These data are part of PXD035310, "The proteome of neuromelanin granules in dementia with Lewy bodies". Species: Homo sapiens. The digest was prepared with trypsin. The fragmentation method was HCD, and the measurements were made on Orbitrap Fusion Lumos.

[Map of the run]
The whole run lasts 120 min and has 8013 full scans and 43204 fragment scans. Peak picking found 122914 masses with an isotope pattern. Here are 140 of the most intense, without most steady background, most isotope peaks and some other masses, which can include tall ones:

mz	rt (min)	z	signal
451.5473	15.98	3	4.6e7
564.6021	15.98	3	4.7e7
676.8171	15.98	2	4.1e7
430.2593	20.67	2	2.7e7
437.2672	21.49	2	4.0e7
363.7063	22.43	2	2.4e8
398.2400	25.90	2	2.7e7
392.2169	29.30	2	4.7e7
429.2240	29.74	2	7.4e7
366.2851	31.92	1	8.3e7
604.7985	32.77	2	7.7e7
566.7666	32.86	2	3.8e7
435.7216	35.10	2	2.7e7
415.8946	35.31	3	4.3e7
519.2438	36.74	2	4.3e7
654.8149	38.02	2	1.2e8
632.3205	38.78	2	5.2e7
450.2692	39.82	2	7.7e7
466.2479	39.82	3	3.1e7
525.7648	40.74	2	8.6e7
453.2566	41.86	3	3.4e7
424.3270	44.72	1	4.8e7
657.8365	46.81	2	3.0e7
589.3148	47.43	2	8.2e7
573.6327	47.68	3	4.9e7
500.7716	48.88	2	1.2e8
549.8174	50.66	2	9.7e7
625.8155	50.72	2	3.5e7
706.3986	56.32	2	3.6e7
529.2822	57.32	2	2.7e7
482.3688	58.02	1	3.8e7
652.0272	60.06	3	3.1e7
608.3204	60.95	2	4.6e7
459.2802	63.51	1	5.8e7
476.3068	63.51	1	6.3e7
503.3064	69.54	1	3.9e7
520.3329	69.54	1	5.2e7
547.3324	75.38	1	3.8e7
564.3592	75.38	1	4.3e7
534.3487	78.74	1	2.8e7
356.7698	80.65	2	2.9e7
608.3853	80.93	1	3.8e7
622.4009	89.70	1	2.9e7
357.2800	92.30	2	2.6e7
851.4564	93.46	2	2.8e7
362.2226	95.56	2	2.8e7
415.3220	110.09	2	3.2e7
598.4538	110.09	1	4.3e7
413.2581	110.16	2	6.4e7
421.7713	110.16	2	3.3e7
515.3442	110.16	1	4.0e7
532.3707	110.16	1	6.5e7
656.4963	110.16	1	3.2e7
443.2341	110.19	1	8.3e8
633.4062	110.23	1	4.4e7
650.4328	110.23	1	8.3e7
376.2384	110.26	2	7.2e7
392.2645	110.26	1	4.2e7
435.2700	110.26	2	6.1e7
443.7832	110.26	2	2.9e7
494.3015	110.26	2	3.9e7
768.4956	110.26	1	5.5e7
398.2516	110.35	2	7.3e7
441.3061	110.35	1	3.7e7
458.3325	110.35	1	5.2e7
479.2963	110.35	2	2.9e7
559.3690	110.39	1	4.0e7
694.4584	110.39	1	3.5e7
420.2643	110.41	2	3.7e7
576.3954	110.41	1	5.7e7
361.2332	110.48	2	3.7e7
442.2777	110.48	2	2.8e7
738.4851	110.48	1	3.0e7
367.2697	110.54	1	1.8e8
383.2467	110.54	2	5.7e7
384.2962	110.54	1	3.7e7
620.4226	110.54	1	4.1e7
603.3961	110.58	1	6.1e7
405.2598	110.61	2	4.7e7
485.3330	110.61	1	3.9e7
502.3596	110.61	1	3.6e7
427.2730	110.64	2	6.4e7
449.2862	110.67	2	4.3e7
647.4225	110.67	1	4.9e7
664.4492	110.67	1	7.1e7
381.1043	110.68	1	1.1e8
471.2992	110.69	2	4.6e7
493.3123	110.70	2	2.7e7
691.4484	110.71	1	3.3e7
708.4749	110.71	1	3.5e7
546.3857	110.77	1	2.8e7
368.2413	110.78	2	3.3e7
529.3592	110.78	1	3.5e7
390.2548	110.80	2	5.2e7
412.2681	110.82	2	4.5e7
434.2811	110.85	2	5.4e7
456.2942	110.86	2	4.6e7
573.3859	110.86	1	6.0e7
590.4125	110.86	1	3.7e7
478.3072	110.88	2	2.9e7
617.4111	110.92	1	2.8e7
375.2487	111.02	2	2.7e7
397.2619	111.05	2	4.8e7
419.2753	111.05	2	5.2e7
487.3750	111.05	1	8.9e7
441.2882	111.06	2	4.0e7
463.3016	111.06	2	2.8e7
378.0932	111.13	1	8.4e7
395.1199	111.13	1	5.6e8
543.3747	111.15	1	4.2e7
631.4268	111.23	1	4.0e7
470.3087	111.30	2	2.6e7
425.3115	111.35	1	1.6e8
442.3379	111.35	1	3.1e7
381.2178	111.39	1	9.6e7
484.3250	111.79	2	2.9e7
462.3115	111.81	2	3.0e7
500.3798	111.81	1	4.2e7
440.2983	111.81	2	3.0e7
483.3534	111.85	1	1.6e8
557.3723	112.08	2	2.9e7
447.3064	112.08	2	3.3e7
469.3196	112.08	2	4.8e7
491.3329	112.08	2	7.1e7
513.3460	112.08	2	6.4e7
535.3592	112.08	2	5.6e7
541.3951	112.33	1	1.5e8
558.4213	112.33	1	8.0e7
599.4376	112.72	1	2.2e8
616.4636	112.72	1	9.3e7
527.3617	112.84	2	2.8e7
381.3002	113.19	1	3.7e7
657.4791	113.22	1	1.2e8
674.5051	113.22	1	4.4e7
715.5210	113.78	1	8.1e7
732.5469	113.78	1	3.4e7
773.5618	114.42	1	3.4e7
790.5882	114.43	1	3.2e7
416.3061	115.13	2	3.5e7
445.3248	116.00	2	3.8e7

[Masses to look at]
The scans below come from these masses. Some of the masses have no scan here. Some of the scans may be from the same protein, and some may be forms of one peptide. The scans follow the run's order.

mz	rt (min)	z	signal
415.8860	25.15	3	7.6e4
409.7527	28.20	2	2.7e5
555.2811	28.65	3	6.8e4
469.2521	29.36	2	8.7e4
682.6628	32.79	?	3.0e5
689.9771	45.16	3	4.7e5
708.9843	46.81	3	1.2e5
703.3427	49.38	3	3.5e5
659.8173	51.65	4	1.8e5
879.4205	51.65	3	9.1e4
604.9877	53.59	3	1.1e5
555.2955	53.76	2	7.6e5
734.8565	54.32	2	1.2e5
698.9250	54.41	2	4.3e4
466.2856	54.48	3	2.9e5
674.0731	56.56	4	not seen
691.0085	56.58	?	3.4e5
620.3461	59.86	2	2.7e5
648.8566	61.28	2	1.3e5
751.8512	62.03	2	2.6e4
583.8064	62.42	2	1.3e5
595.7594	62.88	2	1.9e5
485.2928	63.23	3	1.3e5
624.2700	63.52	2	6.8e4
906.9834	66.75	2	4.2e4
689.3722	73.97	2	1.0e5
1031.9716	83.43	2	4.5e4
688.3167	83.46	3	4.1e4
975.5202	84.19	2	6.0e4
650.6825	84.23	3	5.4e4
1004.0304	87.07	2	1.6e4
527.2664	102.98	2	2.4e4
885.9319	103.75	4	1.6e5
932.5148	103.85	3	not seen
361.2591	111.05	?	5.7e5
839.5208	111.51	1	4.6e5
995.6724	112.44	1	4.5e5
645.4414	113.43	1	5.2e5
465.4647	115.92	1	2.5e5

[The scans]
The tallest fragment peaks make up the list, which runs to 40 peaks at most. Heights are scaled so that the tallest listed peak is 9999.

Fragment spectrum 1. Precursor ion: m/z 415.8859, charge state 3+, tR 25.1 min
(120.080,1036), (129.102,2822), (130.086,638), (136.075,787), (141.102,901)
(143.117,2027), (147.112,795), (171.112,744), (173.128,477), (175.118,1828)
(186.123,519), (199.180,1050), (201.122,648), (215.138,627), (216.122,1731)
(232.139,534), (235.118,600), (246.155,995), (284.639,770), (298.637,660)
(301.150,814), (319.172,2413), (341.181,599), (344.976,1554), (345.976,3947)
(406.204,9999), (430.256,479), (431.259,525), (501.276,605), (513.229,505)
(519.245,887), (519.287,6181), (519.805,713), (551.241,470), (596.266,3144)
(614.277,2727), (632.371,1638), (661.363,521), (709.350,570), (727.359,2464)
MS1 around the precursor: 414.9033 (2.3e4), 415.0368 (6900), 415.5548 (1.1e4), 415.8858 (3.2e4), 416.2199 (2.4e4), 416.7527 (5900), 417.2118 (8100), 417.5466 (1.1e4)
Candidate: [+57.0215]-KDDPTLLSSGR, leaning, 65%; else KD[+57.0215]DPTLLSSGR, doubtful, 15%; else K[+57.0215]DDPTLLSSGR, doubtful, 10%
These differ only in where the modification sits.
Source protein: Protein-L-isoaspartate(D-aspartate) O-methyltransferase (PCMT1, P22061)
Annotated peaks, taking the likeliest candidate: int LS-CO = 173.13, y1 = 175.12, b1 = 186.12, int LS = 201.12, int TL = 215.14, y2 = 232.14, b5-H2O++ = 298.64, b2 = 301.15, y3 = 319.17, y4 = 406.20, y5-H2O = 501.28, b4 = 513.23, y5 = 519.29, b5-H2O = 596.27, b5 = 614.28, y6 = 632.37, b6-H2O = 709.35, b6 = 727.36

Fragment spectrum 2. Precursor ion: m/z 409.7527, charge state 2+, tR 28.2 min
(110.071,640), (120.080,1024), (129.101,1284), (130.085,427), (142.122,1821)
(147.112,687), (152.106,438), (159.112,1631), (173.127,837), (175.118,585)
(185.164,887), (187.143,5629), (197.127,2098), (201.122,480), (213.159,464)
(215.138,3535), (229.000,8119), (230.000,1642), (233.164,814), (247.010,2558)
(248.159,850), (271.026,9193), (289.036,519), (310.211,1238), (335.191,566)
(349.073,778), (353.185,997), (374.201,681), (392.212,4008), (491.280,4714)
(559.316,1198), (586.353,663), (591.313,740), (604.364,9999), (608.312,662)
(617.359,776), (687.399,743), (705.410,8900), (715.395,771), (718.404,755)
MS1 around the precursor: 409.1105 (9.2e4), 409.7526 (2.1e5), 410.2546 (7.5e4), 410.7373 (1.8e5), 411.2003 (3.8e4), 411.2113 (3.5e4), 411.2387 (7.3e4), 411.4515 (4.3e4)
Candidate: ITLVGSTK, confident, 99%
Source protein: Sodium channel regulatory subunit beta-4 (SCN4B, Q8IWT1)
Annotated peaks: y1-H2O = 129.10, y1-NH3 = 130.09, y1 = 147.11, int LV-CO = 185.16, a2 = 187.14, b2-H2O = 197.13, int LV = 213.16, b2 = 215.14, y2 = 248.16, b3-H2O = 310.21, y3 = 335.19, y4-H2O = 374.20, y4 = 392.21, y5 = 491.28, y6-H2O = 586.35, y6 = 604.36, y7-H2O = 687.40, y7 = 705.41

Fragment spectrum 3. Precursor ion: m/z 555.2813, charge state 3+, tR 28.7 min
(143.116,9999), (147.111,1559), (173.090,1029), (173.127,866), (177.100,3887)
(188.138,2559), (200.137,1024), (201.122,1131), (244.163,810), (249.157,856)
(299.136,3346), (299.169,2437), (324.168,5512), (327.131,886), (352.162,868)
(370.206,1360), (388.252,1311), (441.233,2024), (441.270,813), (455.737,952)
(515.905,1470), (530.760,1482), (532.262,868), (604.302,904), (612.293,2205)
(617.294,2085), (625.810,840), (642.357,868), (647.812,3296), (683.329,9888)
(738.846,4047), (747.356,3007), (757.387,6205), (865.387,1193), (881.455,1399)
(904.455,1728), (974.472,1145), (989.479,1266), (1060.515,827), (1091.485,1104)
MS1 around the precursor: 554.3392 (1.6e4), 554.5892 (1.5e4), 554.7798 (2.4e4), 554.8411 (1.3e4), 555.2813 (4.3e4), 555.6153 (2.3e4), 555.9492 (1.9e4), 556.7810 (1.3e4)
Candidate: [+57.0215]-LQAAYAGDKADDIQK, fairly confident, 85%
Source protein: Spectrin beta chain, non-erythrocytic 1 (SPTBN1, Q01082)
Annotated peaks: a1 = 143.12, y1 = 147.11, int KA = 200.14, b2 = 299.17, b3 = 370.21, y3 = 388.25, y10++ = 530.76, b5 = 604.30, y11++ = 612.29, y12++ = 647.81, y13++ = 683.33, y14-NH3++ = 738.85, y14++ = 747.36, y9 = 989.48, y10 = 1060.52

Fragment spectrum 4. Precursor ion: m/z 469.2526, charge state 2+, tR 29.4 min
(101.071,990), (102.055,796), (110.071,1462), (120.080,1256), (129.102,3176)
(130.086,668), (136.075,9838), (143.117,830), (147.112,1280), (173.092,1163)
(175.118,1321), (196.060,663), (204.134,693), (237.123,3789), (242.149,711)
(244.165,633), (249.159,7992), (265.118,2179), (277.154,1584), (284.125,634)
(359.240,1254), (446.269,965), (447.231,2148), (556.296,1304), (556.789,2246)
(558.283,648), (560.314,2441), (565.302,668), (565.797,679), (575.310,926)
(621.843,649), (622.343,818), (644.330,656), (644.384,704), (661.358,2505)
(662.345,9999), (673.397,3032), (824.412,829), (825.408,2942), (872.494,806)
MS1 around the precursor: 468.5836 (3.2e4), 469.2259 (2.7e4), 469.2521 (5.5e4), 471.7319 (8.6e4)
Candidate: unidentified

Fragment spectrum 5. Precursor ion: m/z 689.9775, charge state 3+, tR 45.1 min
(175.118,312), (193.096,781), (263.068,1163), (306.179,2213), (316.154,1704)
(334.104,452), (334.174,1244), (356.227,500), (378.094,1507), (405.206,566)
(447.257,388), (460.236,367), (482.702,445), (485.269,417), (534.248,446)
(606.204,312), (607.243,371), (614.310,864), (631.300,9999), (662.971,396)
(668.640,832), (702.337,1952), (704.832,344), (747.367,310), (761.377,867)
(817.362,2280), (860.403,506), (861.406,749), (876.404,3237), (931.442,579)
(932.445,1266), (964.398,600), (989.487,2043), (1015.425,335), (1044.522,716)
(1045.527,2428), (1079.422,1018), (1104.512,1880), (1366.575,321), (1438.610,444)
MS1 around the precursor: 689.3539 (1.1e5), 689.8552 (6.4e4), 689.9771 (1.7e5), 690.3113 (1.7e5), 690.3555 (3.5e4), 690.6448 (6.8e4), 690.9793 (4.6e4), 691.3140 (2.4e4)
Candidate: KVQEEFDIDM[+15.9949]DAPETER, confident, 99%
Source protein: Calmodulin regulator protein PCP4 (PCP4, P48539)
Annotated peaks: y1 = 175.12, int DM[+15.9949] = 263.07, y5++ = 316.15, int M[+15.9949]DA = 334.10, b3 = 356.23, int DM[+15.9949]D = 378.09, y3 = 405.21, y8++ = 482.70, b4 = 485.27, y4 = 534.25, b5 = 614.31, y5 = 631.30, parent-CH4SO+++ = 668.64, y6 = 702.34, b6 = 761.38, y7 = 817.36, b7 = 876.40, y8 = 964.40, b8 = 989.49, y9-CH4SO = 1015.43, y9 = 1079.42, b9 = 1104.51, b11 = 1366.58

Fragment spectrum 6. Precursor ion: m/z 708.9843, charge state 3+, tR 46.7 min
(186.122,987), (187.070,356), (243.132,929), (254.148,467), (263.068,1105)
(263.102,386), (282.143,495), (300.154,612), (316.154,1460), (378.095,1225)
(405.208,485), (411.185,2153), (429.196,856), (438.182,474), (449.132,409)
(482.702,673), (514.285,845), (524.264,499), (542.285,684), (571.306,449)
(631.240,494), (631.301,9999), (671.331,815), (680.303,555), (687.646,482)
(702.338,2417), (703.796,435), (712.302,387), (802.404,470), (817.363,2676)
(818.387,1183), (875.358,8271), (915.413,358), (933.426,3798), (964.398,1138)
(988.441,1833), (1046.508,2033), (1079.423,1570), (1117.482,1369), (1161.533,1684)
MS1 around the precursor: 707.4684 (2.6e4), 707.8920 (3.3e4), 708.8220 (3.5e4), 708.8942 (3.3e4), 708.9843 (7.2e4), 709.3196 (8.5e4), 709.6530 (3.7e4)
Candidate: K[+57.0215]VQEEFDIDM[+15.9949]DAPETER, tentative, 45%; else [+57.0215]-KVQEEFDIDM[+15.9949]DAPETER, tentative, 40%
These differ only in where the modification sits.
Source protein: Calmodulin regulator protein PCP4 (PCP4, P48539)
Annotated peaks, taking the likeliest candidate: int DA = 187.07, int DM[+15.9949] = 263.07, int FD = 263.10, y5++ = 316.15, int DM[+15.9949]D = 378.10, y3 = 405.21, int DM[+15.9949]DA = 449.13, y8++ = 482.70, b4 = 542.29, y5 = 631.30, b5 = 671.33, parent-CH4SO+++ = 687.65, y6 = 702.34, b11++ = 712.30, y7 = 817.36, b7-H2O = 915.41, b7 = 933.43, y8 = 964.40, b8 = 1046.51, y9 = 1079.42, b9 = 1161.53

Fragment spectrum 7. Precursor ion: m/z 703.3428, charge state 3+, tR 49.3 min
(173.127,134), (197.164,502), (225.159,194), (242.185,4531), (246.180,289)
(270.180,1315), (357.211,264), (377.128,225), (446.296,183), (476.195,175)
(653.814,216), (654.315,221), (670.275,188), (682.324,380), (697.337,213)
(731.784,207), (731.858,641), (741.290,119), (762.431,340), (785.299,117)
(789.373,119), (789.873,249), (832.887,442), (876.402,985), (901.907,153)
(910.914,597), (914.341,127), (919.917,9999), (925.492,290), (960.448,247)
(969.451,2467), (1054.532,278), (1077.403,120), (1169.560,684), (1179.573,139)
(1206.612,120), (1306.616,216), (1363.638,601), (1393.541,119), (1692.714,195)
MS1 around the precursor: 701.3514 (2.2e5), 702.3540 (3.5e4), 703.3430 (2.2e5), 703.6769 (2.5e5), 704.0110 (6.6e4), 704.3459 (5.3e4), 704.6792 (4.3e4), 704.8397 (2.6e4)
Candidate: [+57.0215]-IVSSSDVGHDEYSTQSLVK, leaning, 80%
Source protein: Spectrin beta chain, non-erythrocytic 1 (SPTBN1, Q01082), if the peptide is right
Annotated peaks: a2 = 242.19, y2 = 246.18, b2 = 270.18, b3 = 357.21, int SSSD = 377.13, y4 = 446.30, y11++ = 653.81, y11++ isotope = 654.32, y12++ = 682.32, parent-H2O+++ = 697.34, y13++ = 731.86, y7 = 762.43, y14++ = 789.37, y15++ = 832.89, y16++ = 876.40, y17-H2O++ = 910.91, y17++ = 919.92, y8 = 925.49, y18-H2O++ = 960.45, y18++ = 969.45, y9 = 1054.53, y10 = 1169.56, y11 = 1306.62, y12 = 1363.64

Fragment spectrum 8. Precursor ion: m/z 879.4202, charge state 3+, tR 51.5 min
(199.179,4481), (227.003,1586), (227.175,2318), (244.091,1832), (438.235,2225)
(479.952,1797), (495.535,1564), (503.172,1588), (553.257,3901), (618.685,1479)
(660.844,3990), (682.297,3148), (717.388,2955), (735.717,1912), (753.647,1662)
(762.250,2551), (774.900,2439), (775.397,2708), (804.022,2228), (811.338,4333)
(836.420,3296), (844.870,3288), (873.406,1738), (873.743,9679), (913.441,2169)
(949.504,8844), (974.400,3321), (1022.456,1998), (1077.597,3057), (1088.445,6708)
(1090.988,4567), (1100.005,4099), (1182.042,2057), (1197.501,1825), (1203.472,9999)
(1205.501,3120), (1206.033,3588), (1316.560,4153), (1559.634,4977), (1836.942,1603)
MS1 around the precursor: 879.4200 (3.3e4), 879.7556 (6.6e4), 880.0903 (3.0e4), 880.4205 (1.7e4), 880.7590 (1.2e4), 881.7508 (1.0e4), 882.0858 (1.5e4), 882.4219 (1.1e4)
Candidate: LLTQHENIKNEIDNYEEDYQK, confident, 99%
Source protein: Spectrin beta chain, non-erythrocytic 1 (SPTBN1, Q01082)
Annotated peaks: a2 = 199.18, b2 = 227.18, int EN = 244.09, y3 = 438.24, y4 = 553.26, b11++ = 660.84, y5 = 682.30, b12++ = 717.39, b13++ = 774.90, b13++ isotope = 775.40, y19+++ = 804.02, y6 = 811.34, b7 = 836.42, parent-H2O+++ = 873.41, parent-NH3+++ = 873.74, b15++ = 913.44, b8 = 949.50, y7 = 974.40, y16++ = 1022.46, b9 = 1077.60, y8 = 1088.45, y17++ = 1090.99, b18++ = 1100.01, y9 = 1203.47, y10 = 1316.56, y12 = 1559.63

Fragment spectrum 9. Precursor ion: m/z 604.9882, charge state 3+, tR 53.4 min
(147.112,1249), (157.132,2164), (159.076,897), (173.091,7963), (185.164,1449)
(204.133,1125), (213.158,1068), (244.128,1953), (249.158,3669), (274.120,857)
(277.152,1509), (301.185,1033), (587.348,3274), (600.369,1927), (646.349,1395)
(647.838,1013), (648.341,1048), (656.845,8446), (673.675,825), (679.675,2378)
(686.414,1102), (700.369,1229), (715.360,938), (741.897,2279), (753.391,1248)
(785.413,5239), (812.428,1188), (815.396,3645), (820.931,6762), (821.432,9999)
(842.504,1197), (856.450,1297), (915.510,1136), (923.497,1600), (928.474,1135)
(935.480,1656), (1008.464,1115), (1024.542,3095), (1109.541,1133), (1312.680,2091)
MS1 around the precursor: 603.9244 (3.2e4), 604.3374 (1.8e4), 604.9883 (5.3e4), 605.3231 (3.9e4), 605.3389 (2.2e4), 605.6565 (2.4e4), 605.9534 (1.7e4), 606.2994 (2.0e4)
Candidate: no peptide assigned

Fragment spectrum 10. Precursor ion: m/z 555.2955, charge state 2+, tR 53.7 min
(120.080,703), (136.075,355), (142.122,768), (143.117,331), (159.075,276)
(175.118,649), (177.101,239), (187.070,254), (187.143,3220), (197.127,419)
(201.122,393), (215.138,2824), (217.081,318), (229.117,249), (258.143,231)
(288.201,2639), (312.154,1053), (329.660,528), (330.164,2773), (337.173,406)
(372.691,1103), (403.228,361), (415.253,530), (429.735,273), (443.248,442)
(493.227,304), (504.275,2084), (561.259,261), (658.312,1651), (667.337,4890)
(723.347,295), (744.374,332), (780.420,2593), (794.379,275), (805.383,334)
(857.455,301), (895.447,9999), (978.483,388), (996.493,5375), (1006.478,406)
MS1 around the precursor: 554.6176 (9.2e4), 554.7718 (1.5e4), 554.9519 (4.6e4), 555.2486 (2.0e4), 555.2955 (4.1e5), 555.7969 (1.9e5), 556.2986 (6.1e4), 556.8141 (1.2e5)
Candidate: ITDLYTDLR, confident, 99%
Source protein: Spectrin beta chain, non-erythrocytic 1 (SPTBN1, Q01082)
Annotated peaks: imm Y = 136.08, y1 = 175.12, a2 = 187.14, b2-H2O = 197.13, int DL-CO = 201.12, b2 = 215.14, int TD = 217.08, int DL = 229.12, y2 = 288.20, b3-H2O = 312.15, b3 = 330.16, y3 = 403.23, a4 = 415.25, b4 = 443.25, int TDLY = 493.23, y4 = 504.28, y5 = 667.34, y6 = 780.42, y7 = 895.45, y8-H2O = 978.48, y8 = 996.49
Likely interfering peptide: HLDHVAALFPGDVDR/3 at m/z 554.62, with y5 = 561.26, y6 = 658.31, b7 = 744.37, y7 = 805.38, b8 = 857.46

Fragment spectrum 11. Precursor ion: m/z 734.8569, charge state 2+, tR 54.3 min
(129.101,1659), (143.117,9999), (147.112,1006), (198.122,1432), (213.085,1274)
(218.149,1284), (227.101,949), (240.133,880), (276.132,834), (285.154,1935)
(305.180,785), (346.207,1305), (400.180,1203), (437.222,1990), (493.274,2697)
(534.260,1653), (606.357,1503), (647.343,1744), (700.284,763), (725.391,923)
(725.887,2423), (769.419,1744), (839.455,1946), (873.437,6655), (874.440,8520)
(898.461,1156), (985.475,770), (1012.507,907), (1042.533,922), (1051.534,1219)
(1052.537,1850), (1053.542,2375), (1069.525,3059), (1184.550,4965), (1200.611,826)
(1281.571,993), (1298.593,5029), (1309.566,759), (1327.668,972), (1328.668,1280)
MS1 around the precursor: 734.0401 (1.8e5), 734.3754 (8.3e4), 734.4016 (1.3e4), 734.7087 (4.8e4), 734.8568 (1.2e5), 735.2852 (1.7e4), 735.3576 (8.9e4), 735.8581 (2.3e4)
Candidate: [+57.0215]-LNDGNEYLFQAK, fairly confident, 85%
Source protein: Spectrin beta chain, non-erythrocytic 1 (SPTBN1, Q01082)
Annotated peaks: y1-H2O = 129.10, a1 = 143.12, y1 = 147.11, y2 = 218.15, int FQ = 276.13, b2 = 285.15, y3 = 346.21, b3 = 400.18, y4 = 493.27, y5 = 606.36, b6 = 700.28, y6 = 769.42, y7 = 898.46, y8 = 1012.51, y9 = 1069.53, y10 = 1184.55, y11-NH3 = 1281.57, y11 = 1298.59

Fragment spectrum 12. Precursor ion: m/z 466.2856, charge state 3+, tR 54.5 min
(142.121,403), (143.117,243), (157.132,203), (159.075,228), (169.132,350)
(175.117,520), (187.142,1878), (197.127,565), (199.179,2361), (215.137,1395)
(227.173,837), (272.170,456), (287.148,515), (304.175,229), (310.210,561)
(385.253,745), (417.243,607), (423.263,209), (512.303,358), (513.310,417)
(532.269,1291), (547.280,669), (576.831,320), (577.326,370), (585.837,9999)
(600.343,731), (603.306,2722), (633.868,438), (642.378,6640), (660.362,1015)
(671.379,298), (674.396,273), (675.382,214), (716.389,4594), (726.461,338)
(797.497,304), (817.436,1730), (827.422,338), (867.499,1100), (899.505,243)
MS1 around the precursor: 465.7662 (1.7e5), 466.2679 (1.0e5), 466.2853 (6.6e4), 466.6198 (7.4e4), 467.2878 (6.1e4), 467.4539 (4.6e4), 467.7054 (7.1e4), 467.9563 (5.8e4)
Candidate: ILFRPVASQLPR, confident, 99%
Source protein: Prohibitin 1 (PHB1, P35232)
Annotated peaks: int AS = 159.08, int PV-CO = 169.13, y1 = 175.12, int PV = 197.13, a2 = 199.18, b2 = 227.17, y2 = 272.17, int FR = 304.18, y3 = 385.25, y9++ = 512.30, y4 = 513.31, y10-H2O++ = 576.83, y10-NH3++ = 577.33, y10++ = 585.84, y5 = 600.34, y11-NH3++ = 633.87, y11++ = 642.38, y6 = 671.38, b6 = 726.46, b7 = 797.50, y8 = 867.50
Likely interfering peptide: LTLADIER/2 at m/z 465.77, with b2 = 215.14, y3 = 417.24, y4 = 532.27, y5 = 603.31, y6 = 716.39, y7 = 817.44

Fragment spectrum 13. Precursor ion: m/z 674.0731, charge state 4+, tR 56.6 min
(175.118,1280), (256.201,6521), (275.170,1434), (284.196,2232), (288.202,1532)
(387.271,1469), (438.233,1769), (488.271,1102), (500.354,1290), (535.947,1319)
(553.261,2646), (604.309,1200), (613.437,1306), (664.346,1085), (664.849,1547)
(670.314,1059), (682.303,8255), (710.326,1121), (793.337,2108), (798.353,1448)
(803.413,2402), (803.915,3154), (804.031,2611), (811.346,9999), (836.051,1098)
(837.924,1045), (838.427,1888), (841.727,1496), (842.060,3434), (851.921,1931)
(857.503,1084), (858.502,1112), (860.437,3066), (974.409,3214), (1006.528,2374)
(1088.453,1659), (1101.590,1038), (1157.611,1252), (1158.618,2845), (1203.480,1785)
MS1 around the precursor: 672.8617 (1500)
Relative to scan 8, this peptide measures about 57.02 Da heavier. Recurring here: scan 8's y3, y4, y5, y6, y7, y8, y9 and y19+++. Moved by the same mass, divided by the ion's charge: that scan's b2 to 284.20, b8 to 1006.53, b13++ to 803.41.
Candidate: [+57.0215]-LLTQHENIKNEIDNYEEDYQK, fairly confident, 85%
Source protein: Spectrin beta chain, non-erythrocytic 1 (SPTBN1, Q01082)
Annotated peaks: a2 = 256.20, y2 = 275.17, b2 = 284.20, y3 = 438.23, b13+++ = 535.95, y4 = 553.26, y5 = 682.30, y6-H2O = 793.34, b13++ = 803.41, b13++ isotope = 803.92, y19+++ = 804.03, y6 = 811.35, y20+++ = 841.73, y20+++ isotope = 842.06, b14-NH3++ = 851.92, b14++ = 860.44, y7 = 974.41, b8 = 1006.53, y8 = 1088.45, y9 = 1203.48

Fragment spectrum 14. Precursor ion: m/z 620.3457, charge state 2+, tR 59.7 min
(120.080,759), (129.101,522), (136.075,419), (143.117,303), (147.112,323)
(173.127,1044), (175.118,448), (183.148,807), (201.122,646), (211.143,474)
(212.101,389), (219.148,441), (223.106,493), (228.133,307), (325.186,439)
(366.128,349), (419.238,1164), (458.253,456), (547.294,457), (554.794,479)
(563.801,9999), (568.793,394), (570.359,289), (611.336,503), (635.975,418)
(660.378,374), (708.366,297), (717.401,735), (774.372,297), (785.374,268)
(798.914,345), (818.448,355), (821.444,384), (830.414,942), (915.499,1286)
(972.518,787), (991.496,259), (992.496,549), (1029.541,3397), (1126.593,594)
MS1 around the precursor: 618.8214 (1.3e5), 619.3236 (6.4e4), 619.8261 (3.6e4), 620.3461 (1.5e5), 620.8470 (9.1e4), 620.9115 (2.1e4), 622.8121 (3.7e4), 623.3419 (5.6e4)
Candidate: LPGGPTGLQPFR, confident, 99%
Source protein: Kelch repeat and BTB domain-containing protein 11 (KBTBD11, O94819)
Annotated peaks: imm F = 120.08, y1 = 175.12, a2 = 183.15, b2 = 211.14, int PGG = 212.10, b4 = 325.19, y3 = 419.24, y8++ = 458.25, y4 = 547.29, y11-H2O++ = 554.79, y11++ = 563.80, parent-H2O++ = 611.34, y5 = 660.38, y6 = 717.40, y7 = 818.45, b9 = 821.44, y8 = 915.50, y9 = 972.52, y10 = 1029.54, y11 = 1126.59

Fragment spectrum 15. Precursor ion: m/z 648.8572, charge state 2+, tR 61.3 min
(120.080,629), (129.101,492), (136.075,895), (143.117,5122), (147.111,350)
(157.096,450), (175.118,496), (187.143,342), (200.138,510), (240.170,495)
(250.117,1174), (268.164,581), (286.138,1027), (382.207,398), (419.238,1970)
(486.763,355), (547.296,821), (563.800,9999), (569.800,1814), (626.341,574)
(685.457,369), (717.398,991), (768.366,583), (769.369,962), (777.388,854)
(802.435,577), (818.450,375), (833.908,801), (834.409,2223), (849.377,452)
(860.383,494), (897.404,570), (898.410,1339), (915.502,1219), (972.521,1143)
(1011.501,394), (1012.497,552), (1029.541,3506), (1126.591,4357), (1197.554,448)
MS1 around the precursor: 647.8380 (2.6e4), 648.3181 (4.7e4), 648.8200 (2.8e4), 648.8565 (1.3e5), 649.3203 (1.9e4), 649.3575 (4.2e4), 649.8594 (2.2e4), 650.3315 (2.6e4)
Compared with scan 14, the neutral mass is about 57.02 Da heavier. Recurring here: scan 14's y4, y6, y7, y8, y9, y10, y11 and y11++. Moved by the same mass, divided by the ion's charge: scan 14's b2 to 268.16, b4 to 382.21, y8++ to 486.76 (y9++ here).
Candidate: [+57.0215]-LPGGPTGLQPFR, leaning, 80%
Source protein: Kelch repeat and BTB domain-containing protein 11 (KBTBD11, O94819), if the peptide is right
Annotated peaks: imm F = 120.08, a1 = 143.12, y1 = 175.12, a2 = 240.17, b2 = 268.16, b4 = 382.21, y3 = 419.24, y9++ = 486.76, y4 = 547.30, y11++ = 563.80, y6 = 717.40, y7 = 818.45, y8 = 915.50, y9 = 972.52, y10 = 1029.54, y11 = 1126.59

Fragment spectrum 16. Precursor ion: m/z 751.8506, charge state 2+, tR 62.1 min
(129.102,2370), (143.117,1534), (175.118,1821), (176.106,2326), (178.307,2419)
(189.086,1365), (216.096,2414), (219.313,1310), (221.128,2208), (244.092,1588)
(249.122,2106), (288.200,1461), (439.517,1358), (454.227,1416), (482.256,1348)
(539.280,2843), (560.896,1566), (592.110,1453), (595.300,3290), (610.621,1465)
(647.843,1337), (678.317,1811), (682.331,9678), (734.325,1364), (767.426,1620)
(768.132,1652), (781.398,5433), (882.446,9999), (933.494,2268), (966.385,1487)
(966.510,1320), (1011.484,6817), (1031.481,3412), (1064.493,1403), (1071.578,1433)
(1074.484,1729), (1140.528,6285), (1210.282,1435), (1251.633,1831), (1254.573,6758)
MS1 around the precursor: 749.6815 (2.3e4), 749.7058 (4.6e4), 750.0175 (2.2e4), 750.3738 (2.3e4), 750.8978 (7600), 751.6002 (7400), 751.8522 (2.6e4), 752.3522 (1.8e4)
Candidate: FTNEETVSFC[+57.0215]LR, confident, 99%
Source protein: CYFIP-related Rac1 interactor B (CYRIB, Q9NUQ9)
Annotated peaks: y1 = 175.12, int TN = 216.10, a2 = 221.13, int NE = 244.09, b2 = 249.12, y2 = 288.20, y4 = 595.30, y11++ = 678.32, y5 = 682.33, y6 = 781.40, y7 = 882.45, y8 = 1011.48, y9 = 1140.53, y10 = 1254.57

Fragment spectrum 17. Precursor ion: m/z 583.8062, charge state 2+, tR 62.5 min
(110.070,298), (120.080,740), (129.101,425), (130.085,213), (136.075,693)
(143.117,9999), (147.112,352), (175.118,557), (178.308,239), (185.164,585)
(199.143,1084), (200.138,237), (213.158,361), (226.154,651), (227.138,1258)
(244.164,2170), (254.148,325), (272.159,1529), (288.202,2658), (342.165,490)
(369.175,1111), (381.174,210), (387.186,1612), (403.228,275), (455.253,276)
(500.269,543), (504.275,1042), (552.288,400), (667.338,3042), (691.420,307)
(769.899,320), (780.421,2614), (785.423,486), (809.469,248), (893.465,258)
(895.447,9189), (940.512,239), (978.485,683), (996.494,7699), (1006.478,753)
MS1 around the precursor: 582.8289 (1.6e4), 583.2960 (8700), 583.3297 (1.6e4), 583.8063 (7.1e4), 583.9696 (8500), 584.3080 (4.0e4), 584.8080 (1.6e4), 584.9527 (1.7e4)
Compared with scan 10, this peptide measures about 57.02 Da heavier. Recurring here: scan 10's y1, y2, y3, y4, y5, y6, y7 and y8. Shifted by that mass: scan 10's b2 to 272.16, b3 to 387.19, b4 to 500.27.
Candidate: [+57.0215]-ITDLYTDLR, leaning, 80%
Source protein: Spectrin beta chain, non-erythrocytic 1 (SPTBN1, Q01082), if the peptide is right
Annotated peaks: imm Y = 136.08, a1 = 143.12, y1 = 175.12, a2 = 244.16, b2-H2O = 254.15, b2 = 272.16, y2 = 288.20, b3-H2O = 369.18, b3 = 387.19, y3 = 403.23, b4 = 500.27, y4 = 504.28, y5 = 667.34, y6 = 780.42, y7 = 895.45, y8-H2O = 978.49, y8 = 996.49

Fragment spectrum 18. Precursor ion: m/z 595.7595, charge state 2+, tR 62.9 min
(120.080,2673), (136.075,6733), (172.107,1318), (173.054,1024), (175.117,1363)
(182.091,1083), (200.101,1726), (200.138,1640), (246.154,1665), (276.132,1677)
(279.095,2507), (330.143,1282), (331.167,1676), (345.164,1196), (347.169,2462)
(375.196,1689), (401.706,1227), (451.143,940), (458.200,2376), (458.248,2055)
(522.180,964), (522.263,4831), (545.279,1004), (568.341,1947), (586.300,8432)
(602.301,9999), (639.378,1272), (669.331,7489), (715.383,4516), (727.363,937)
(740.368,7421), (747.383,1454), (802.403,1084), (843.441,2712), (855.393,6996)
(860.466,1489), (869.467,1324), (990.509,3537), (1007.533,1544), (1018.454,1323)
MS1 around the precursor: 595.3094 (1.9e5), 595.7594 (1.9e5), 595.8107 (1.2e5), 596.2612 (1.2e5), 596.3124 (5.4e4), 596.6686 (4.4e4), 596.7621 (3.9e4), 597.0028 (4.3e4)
Candidate: GDYDAFFEAR, confident, 99%
Source protein: Adapter SH3BGRL (SH3BGRL, O75368)
Annotated peaks: imm F = 120.08, imm Y = 136.08, b2 = 173.05, y1 = 175.12, y2 = 246.15, int DY = 279.10, y3 = 375.20, b4 = 451.14, b5 = 522.18, y4 = 522.26, y5 = 669.33, y6 = 740.37, y7 = 855.39, y8 = 1018.45
Likely interfering peptide: QAFQIGSPWR/2 at m/z 595.31, with b2 = 200.10, b3 = 347.17, y3 = 458.25, y4 = 545.28, y5 = 602.30, y6 = 715.38, y7 = 843.44, y8 = 990.51

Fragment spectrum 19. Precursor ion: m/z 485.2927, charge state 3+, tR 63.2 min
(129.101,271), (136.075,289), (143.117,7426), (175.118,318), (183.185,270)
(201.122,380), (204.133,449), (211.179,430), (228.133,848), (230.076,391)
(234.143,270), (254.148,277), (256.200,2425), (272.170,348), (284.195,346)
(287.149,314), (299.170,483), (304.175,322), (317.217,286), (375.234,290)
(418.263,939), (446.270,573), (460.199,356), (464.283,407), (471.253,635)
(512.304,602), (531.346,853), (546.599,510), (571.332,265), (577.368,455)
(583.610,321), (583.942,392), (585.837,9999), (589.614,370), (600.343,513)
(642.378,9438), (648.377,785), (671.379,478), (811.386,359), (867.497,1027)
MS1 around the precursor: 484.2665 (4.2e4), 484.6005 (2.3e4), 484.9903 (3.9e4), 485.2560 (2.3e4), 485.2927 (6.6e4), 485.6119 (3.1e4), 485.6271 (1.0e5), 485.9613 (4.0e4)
Compared with scan 12, this peptide measures about 57.02 Da heavier. The peaks in common include that scan's y1, y2, y5, y6, y8, y9++, y10++ and y11++. Moved by the same mass: scan 12's b2 to 284.20.
Candidate: [+57.0215]-ILFRPVASQLPR, fairly confident, 85%
Source protein: Prohibitin 1 (PHB1, P35232)
Annotated peaks: a1 = 143.12, y1 = 175.12, a2 = 256.20, y2 = 272.17, b2 = 284.20, int FR = 304.18, y9++ = 512.30, y10++ = 585.84, y5 = 600.34, y11++ = 642.38, y6 = 671.38, y8 = 867.50

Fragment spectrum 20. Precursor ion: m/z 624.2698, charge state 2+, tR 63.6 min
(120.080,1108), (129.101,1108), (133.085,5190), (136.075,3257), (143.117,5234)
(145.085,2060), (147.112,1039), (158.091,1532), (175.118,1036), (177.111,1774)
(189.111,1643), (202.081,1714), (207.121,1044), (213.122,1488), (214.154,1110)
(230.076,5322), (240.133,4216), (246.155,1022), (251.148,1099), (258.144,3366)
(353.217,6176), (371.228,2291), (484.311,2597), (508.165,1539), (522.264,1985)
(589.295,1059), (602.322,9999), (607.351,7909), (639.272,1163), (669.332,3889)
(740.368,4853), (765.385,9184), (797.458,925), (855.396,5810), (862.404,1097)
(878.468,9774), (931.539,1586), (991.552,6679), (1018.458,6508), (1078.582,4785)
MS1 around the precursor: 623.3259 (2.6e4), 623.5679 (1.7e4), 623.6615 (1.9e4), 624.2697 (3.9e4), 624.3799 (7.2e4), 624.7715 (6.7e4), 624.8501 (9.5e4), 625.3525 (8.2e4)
Against scan 18, the neutral mass is about 57.02 Da heavier. Shared peaks include scan 18's y1, y2, y4, y5, y6, y7 and y8. Moved by the same mass: that scan's b2 to 230.08, b4 to 508.17.
Candidate: [+57.0215]-GDYDAFFEAR, leaning, 70%
Source protein: Adapter SH3BGRL (SH3BGRL, O75368), if the peptide is right
Annotated peaks: imm F = 120.08, imm Y = 136.08, y1-NH3 = 158.09, y1 = 175.12, a2 = 202.08, b2 = 230.08, y2 = 246.16, b4 = 508.17, y4 = 522.26, y5 = 669.33, y6 = 740.37, y7 = 855.40, y8 = 1018.46

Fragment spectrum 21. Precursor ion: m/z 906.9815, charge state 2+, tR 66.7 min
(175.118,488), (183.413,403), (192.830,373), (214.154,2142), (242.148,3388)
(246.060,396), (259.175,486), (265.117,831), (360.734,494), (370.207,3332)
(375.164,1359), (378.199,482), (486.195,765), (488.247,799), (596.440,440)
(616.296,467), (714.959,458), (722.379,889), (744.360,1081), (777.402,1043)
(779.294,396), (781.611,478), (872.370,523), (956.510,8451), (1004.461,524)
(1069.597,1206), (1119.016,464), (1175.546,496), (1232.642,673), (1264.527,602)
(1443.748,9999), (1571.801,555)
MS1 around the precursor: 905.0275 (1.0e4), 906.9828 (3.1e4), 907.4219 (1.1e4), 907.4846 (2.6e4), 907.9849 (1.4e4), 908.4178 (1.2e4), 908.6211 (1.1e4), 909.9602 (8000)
Candidate: [+57.0215]-IAQPNYIPTQQDVLR, doubtful, 35%
Source protein: Guanine nucleotide-binding protein G(i) subunit alpha-1 (GNAI1, P63096), if the peptide is right
Annotated peaks: y1 = 175.12, a2 = 214.15, b2 = 242.15, b3 = 370.21, int PNY = 375.16, int PNYI = 488.25, y12++ = 722.38, b6 = 744.36, y13-H2O++ = 777.40, y8 = 956.51, y9 = 1069.60, y10 = 1232.64, y12 = 1443.75, y13 = 1571.80

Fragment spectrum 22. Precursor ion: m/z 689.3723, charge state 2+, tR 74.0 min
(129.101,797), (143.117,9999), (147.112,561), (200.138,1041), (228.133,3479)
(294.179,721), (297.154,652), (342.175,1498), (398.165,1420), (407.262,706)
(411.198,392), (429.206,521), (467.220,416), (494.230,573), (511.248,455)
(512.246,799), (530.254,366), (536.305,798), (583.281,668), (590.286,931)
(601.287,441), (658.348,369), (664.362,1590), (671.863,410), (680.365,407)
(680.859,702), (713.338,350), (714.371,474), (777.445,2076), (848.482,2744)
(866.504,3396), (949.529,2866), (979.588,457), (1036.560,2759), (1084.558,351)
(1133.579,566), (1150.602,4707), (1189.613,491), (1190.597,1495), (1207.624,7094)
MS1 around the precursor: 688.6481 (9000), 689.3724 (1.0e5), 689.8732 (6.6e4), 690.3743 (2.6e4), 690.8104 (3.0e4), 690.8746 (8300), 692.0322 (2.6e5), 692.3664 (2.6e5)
Candidate: [+57.0215]-GLELERSELFK, tentative, 60%
Source protein: Histone-lysine N-methyltransferase ASH1L (ASH1L, Q9NR48), if the peptide is right
Annotated peaks: y1-H2O = 129.10, y1 = 147.11, a2 = 200.14, b2 = 228.13, y2 = 294.18, y3 = 407.26, y4 = 536.31, parent-H2O++ = 680.37, parent-NH3++ = 680.86, b9 = 1084.56, y9-NH3 = 1133.58, y9 = 1150.60

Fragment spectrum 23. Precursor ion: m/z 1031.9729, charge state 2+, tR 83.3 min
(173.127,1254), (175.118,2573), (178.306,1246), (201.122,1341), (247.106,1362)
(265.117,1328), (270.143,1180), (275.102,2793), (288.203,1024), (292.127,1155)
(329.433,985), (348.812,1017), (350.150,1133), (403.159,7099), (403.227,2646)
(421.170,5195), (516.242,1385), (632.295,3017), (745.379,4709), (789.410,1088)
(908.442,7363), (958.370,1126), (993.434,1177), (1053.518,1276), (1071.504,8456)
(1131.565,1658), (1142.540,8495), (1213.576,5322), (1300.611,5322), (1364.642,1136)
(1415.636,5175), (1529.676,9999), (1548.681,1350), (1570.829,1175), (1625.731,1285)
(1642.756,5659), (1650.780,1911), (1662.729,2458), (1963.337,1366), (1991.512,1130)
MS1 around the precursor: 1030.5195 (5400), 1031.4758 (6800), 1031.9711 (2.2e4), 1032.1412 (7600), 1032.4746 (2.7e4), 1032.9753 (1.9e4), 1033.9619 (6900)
Candidate: EYQLNDSAAYYLNDLDR, confident, 99%
Source protein: Guanine nucleotide-binding protein G(i) subunit alpha-1 (GNAI1, P63096) (or a close relative)
Annotated peaks: y1 = 175.12, a2 = 265.12, b2-H2O = 275.10, int YQ = 292.13, b3-H2O = 403.16, y3 = 403.23, b3 = 421.17, b4-H2O = 516.24, y5 = 632.30, y6 = 745.38, y7 = 908.44, y8 = 1071.50, y9 = 1142.54, y10 = 1213.58, y11 = 1300.61, y12 = 1415.64, y13 = 1529.68, y14-NH3 = 1625.73, y14 = 1642.76

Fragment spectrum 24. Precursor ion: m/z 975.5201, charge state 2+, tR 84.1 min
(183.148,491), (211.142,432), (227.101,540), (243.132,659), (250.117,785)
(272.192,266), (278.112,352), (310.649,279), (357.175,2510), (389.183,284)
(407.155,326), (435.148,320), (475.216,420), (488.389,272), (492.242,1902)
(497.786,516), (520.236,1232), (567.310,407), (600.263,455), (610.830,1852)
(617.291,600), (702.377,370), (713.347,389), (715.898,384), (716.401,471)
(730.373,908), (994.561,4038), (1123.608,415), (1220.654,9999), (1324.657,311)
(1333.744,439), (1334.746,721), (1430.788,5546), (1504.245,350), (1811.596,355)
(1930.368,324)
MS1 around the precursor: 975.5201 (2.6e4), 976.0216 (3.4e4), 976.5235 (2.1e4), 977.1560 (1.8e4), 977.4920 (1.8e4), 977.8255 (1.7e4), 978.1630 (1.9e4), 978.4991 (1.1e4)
Candidate: LENYPIPEPGPNEVLLR, fairly confident, 90%
Source protein: Sorbitol dehydrogenase (SORD, Q00796)
Annotated peaks: int PI-CO = 183.15, int PI = 211.14, int PE = 227.10, b2 = 243.13, int NY-CO = 250.12, int NY = 278.11, b3 = 357.18, int ENY = 407.16, a4 = 492.24, y9++ = 497.79, b4 = 520.24, b5-NH3 = 600.26, y11++ = 610.83, b5 = 617.29, a6 = 702.38, b6-NH3 = 713.35, y13++ = 715.90, y13++ isotope = 716.40, b6 = 730.37, y9 = 994.56, y10 = 1123.61, y11 = 1220.65, y12 = 1333.74, y13 = 1430.79

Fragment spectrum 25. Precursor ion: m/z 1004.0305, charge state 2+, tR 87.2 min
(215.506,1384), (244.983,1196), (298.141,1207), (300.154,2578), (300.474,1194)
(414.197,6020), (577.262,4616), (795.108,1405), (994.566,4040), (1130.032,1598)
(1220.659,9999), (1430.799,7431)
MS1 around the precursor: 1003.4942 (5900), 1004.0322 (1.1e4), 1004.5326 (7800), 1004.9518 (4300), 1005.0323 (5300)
Candidate: [+57.0215]-LENYPIPEPGPNEVLLR, tentative, 40%
Source protein: Sorbitol dehydrogenase (SORD, Q00796), if the peptide is right
Annotated peaks: b2 = 300.15, b3 = 414.20, b4 = 577.26, y9 = 994.57, y11 = 1220.66, y13 = 1430.80

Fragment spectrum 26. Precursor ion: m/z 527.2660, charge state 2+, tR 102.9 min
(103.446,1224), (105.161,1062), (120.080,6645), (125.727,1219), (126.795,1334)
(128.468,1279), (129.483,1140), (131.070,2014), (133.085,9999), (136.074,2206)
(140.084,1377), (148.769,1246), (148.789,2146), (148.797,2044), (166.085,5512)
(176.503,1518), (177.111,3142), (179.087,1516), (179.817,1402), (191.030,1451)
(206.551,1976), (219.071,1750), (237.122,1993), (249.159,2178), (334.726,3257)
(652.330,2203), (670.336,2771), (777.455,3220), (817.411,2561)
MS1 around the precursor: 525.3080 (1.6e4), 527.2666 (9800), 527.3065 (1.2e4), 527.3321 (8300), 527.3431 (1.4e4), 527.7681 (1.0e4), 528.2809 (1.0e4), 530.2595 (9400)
Candidate: SSVDPAIFAF, fairly confident, 90%
Source protein: von Willebrand factor A domain-containing protein 5A (VWA5A, O00534)
Annotated peaks: imm F = 120.08, y1 = 166.09, y2 = 237.12, b7-H2O = 652.33, b7 = 670.34, b8 = 817.41

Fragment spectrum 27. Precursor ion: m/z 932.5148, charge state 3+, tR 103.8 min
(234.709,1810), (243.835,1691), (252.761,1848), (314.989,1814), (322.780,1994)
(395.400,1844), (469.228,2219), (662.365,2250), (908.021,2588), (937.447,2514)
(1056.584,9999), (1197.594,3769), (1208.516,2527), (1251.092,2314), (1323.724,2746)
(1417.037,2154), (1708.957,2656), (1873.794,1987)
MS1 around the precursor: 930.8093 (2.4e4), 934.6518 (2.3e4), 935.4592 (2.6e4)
Candidate: ELQEALPEAPAPLLPH[+57.0215]ITATSLLGTR, doubtful, 30%
Source protein: Bcl-2-like protein 13 (BCL2L13, Q9BXK5), if the peptide is right
Annotated peaks: y12++ = 662.37, y17++ = 908.02, y20++ = 1056.58, y12 = 1323.72

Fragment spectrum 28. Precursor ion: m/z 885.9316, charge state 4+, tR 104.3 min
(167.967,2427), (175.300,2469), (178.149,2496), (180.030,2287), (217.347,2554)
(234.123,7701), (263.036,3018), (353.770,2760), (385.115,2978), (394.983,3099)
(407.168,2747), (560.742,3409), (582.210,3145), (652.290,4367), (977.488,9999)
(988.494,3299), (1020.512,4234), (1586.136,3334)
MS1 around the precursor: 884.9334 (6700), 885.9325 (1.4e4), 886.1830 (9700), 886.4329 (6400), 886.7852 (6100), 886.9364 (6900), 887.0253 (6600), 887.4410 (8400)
Candidate: unknown

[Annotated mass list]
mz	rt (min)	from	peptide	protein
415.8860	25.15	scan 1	[+57.0215]-KDDPTLLSSGR (site uncertain)	PCMT1
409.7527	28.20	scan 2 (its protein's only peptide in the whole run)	ITLVGSTK	SCN4B (rests on one peptide)
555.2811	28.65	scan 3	[+57.0215]-LQAAYAGDKADDIQK	SPTBN1
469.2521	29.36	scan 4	unknown	-
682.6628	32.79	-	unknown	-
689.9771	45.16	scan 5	KVQEEFDIDM[+15.9949]DAPETER	PCP4
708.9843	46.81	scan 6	K[+57.0215]VQEEFDIDM[+15.9949]DAPETER (site uncertain)	PCP4
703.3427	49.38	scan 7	[+57.0215]-IVSSSDVGHDEYSTQSLVK (uncertain)	SPTBN1, if the peptide is right
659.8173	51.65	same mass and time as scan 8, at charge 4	LLTQHENIKNEIDNYEEDYQK	SPTBN1
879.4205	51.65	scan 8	LLTQHENIKNEIDNYEEDYQK	SPTBN1
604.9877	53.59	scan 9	unknown	-
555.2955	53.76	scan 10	ITDLYTDLR	SPTBN1
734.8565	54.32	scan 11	[+57.0215]-LNDGNEYLFQAK	SPTBN1
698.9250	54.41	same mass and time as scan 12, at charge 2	ILFRPVASQLPR	PHB1
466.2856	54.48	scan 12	ILFRPVASQLPR	PHB1
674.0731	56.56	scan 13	[+57.0215]-LLTQHENIKNEIDNYEEDYQK	SPTBN1
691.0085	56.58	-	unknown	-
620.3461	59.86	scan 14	LPGGPTGLQPFR	KBTBD11
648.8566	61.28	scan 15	[+57.0215]-LPGGPTGLQPFR (uncertain)	KBTBD11, if the peptide is right
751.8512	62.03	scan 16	FTNEETVSFC[+57.0215]LR	CYRIB
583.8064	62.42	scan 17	[+57.0215]-ITDLYTDLR (uncertain)	SPTBN1, if the peptide is right
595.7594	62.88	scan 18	GDYDAFFEAR	SH3BGRL
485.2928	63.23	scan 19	[+57.0215]-ILFRPVASQLPR	PHB1
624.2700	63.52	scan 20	[+57.0215]-GDYDAFFEAR (uncertain)	SH3BGRL, if the peptide is right
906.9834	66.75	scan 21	[+57.0215]-IAQPNYIPTQQDVLR (only a guess)	GNAI1, if the peptide is right
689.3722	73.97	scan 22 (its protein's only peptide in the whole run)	[+57.0215]-GLELERSELFK (uncertain)	ASH1L, if the peptide is right (rests on one peptide)
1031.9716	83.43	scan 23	EYQLNDSAAYYLNDLDR	GNAI1 (or a close relative)
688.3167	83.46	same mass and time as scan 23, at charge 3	EYQLNDSAAYYLNDLDR	GNAI1 (or a close relative)
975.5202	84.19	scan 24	LENYPIPEPGPNEVLLR	SORD
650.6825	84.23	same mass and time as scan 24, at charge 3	LENYPIPEPGPNEVLLR	SORD
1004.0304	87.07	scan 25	[+57.0215]-LENYPIPEPGPNEVLLR (only a guess)	SORD, if the peptide is right
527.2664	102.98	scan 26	SSVDPAIFAF	VWA5A
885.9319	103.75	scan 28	unknown	-
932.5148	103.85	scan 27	ELQEALPEAPAPLLPH[+57.0215]ITATSLLGTR (only a guess)	BCL2L13, if the peptide is right
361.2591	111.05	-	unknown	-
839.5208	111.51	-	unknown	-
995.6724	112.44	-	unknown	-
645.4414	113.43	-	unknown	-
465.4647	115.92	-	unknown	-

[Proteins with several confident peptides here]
- Scans 3, 8, 10, 11 and 13: 4 peptides of Spectrin beta chain, non-erythrocytic 1 (SPTBN1, Q01082). These scans cover residues 75-83, 1100-1120, 1870-1884 and 2279-2290 of its 2364 residues. Scans 7 and 17 may belong here too.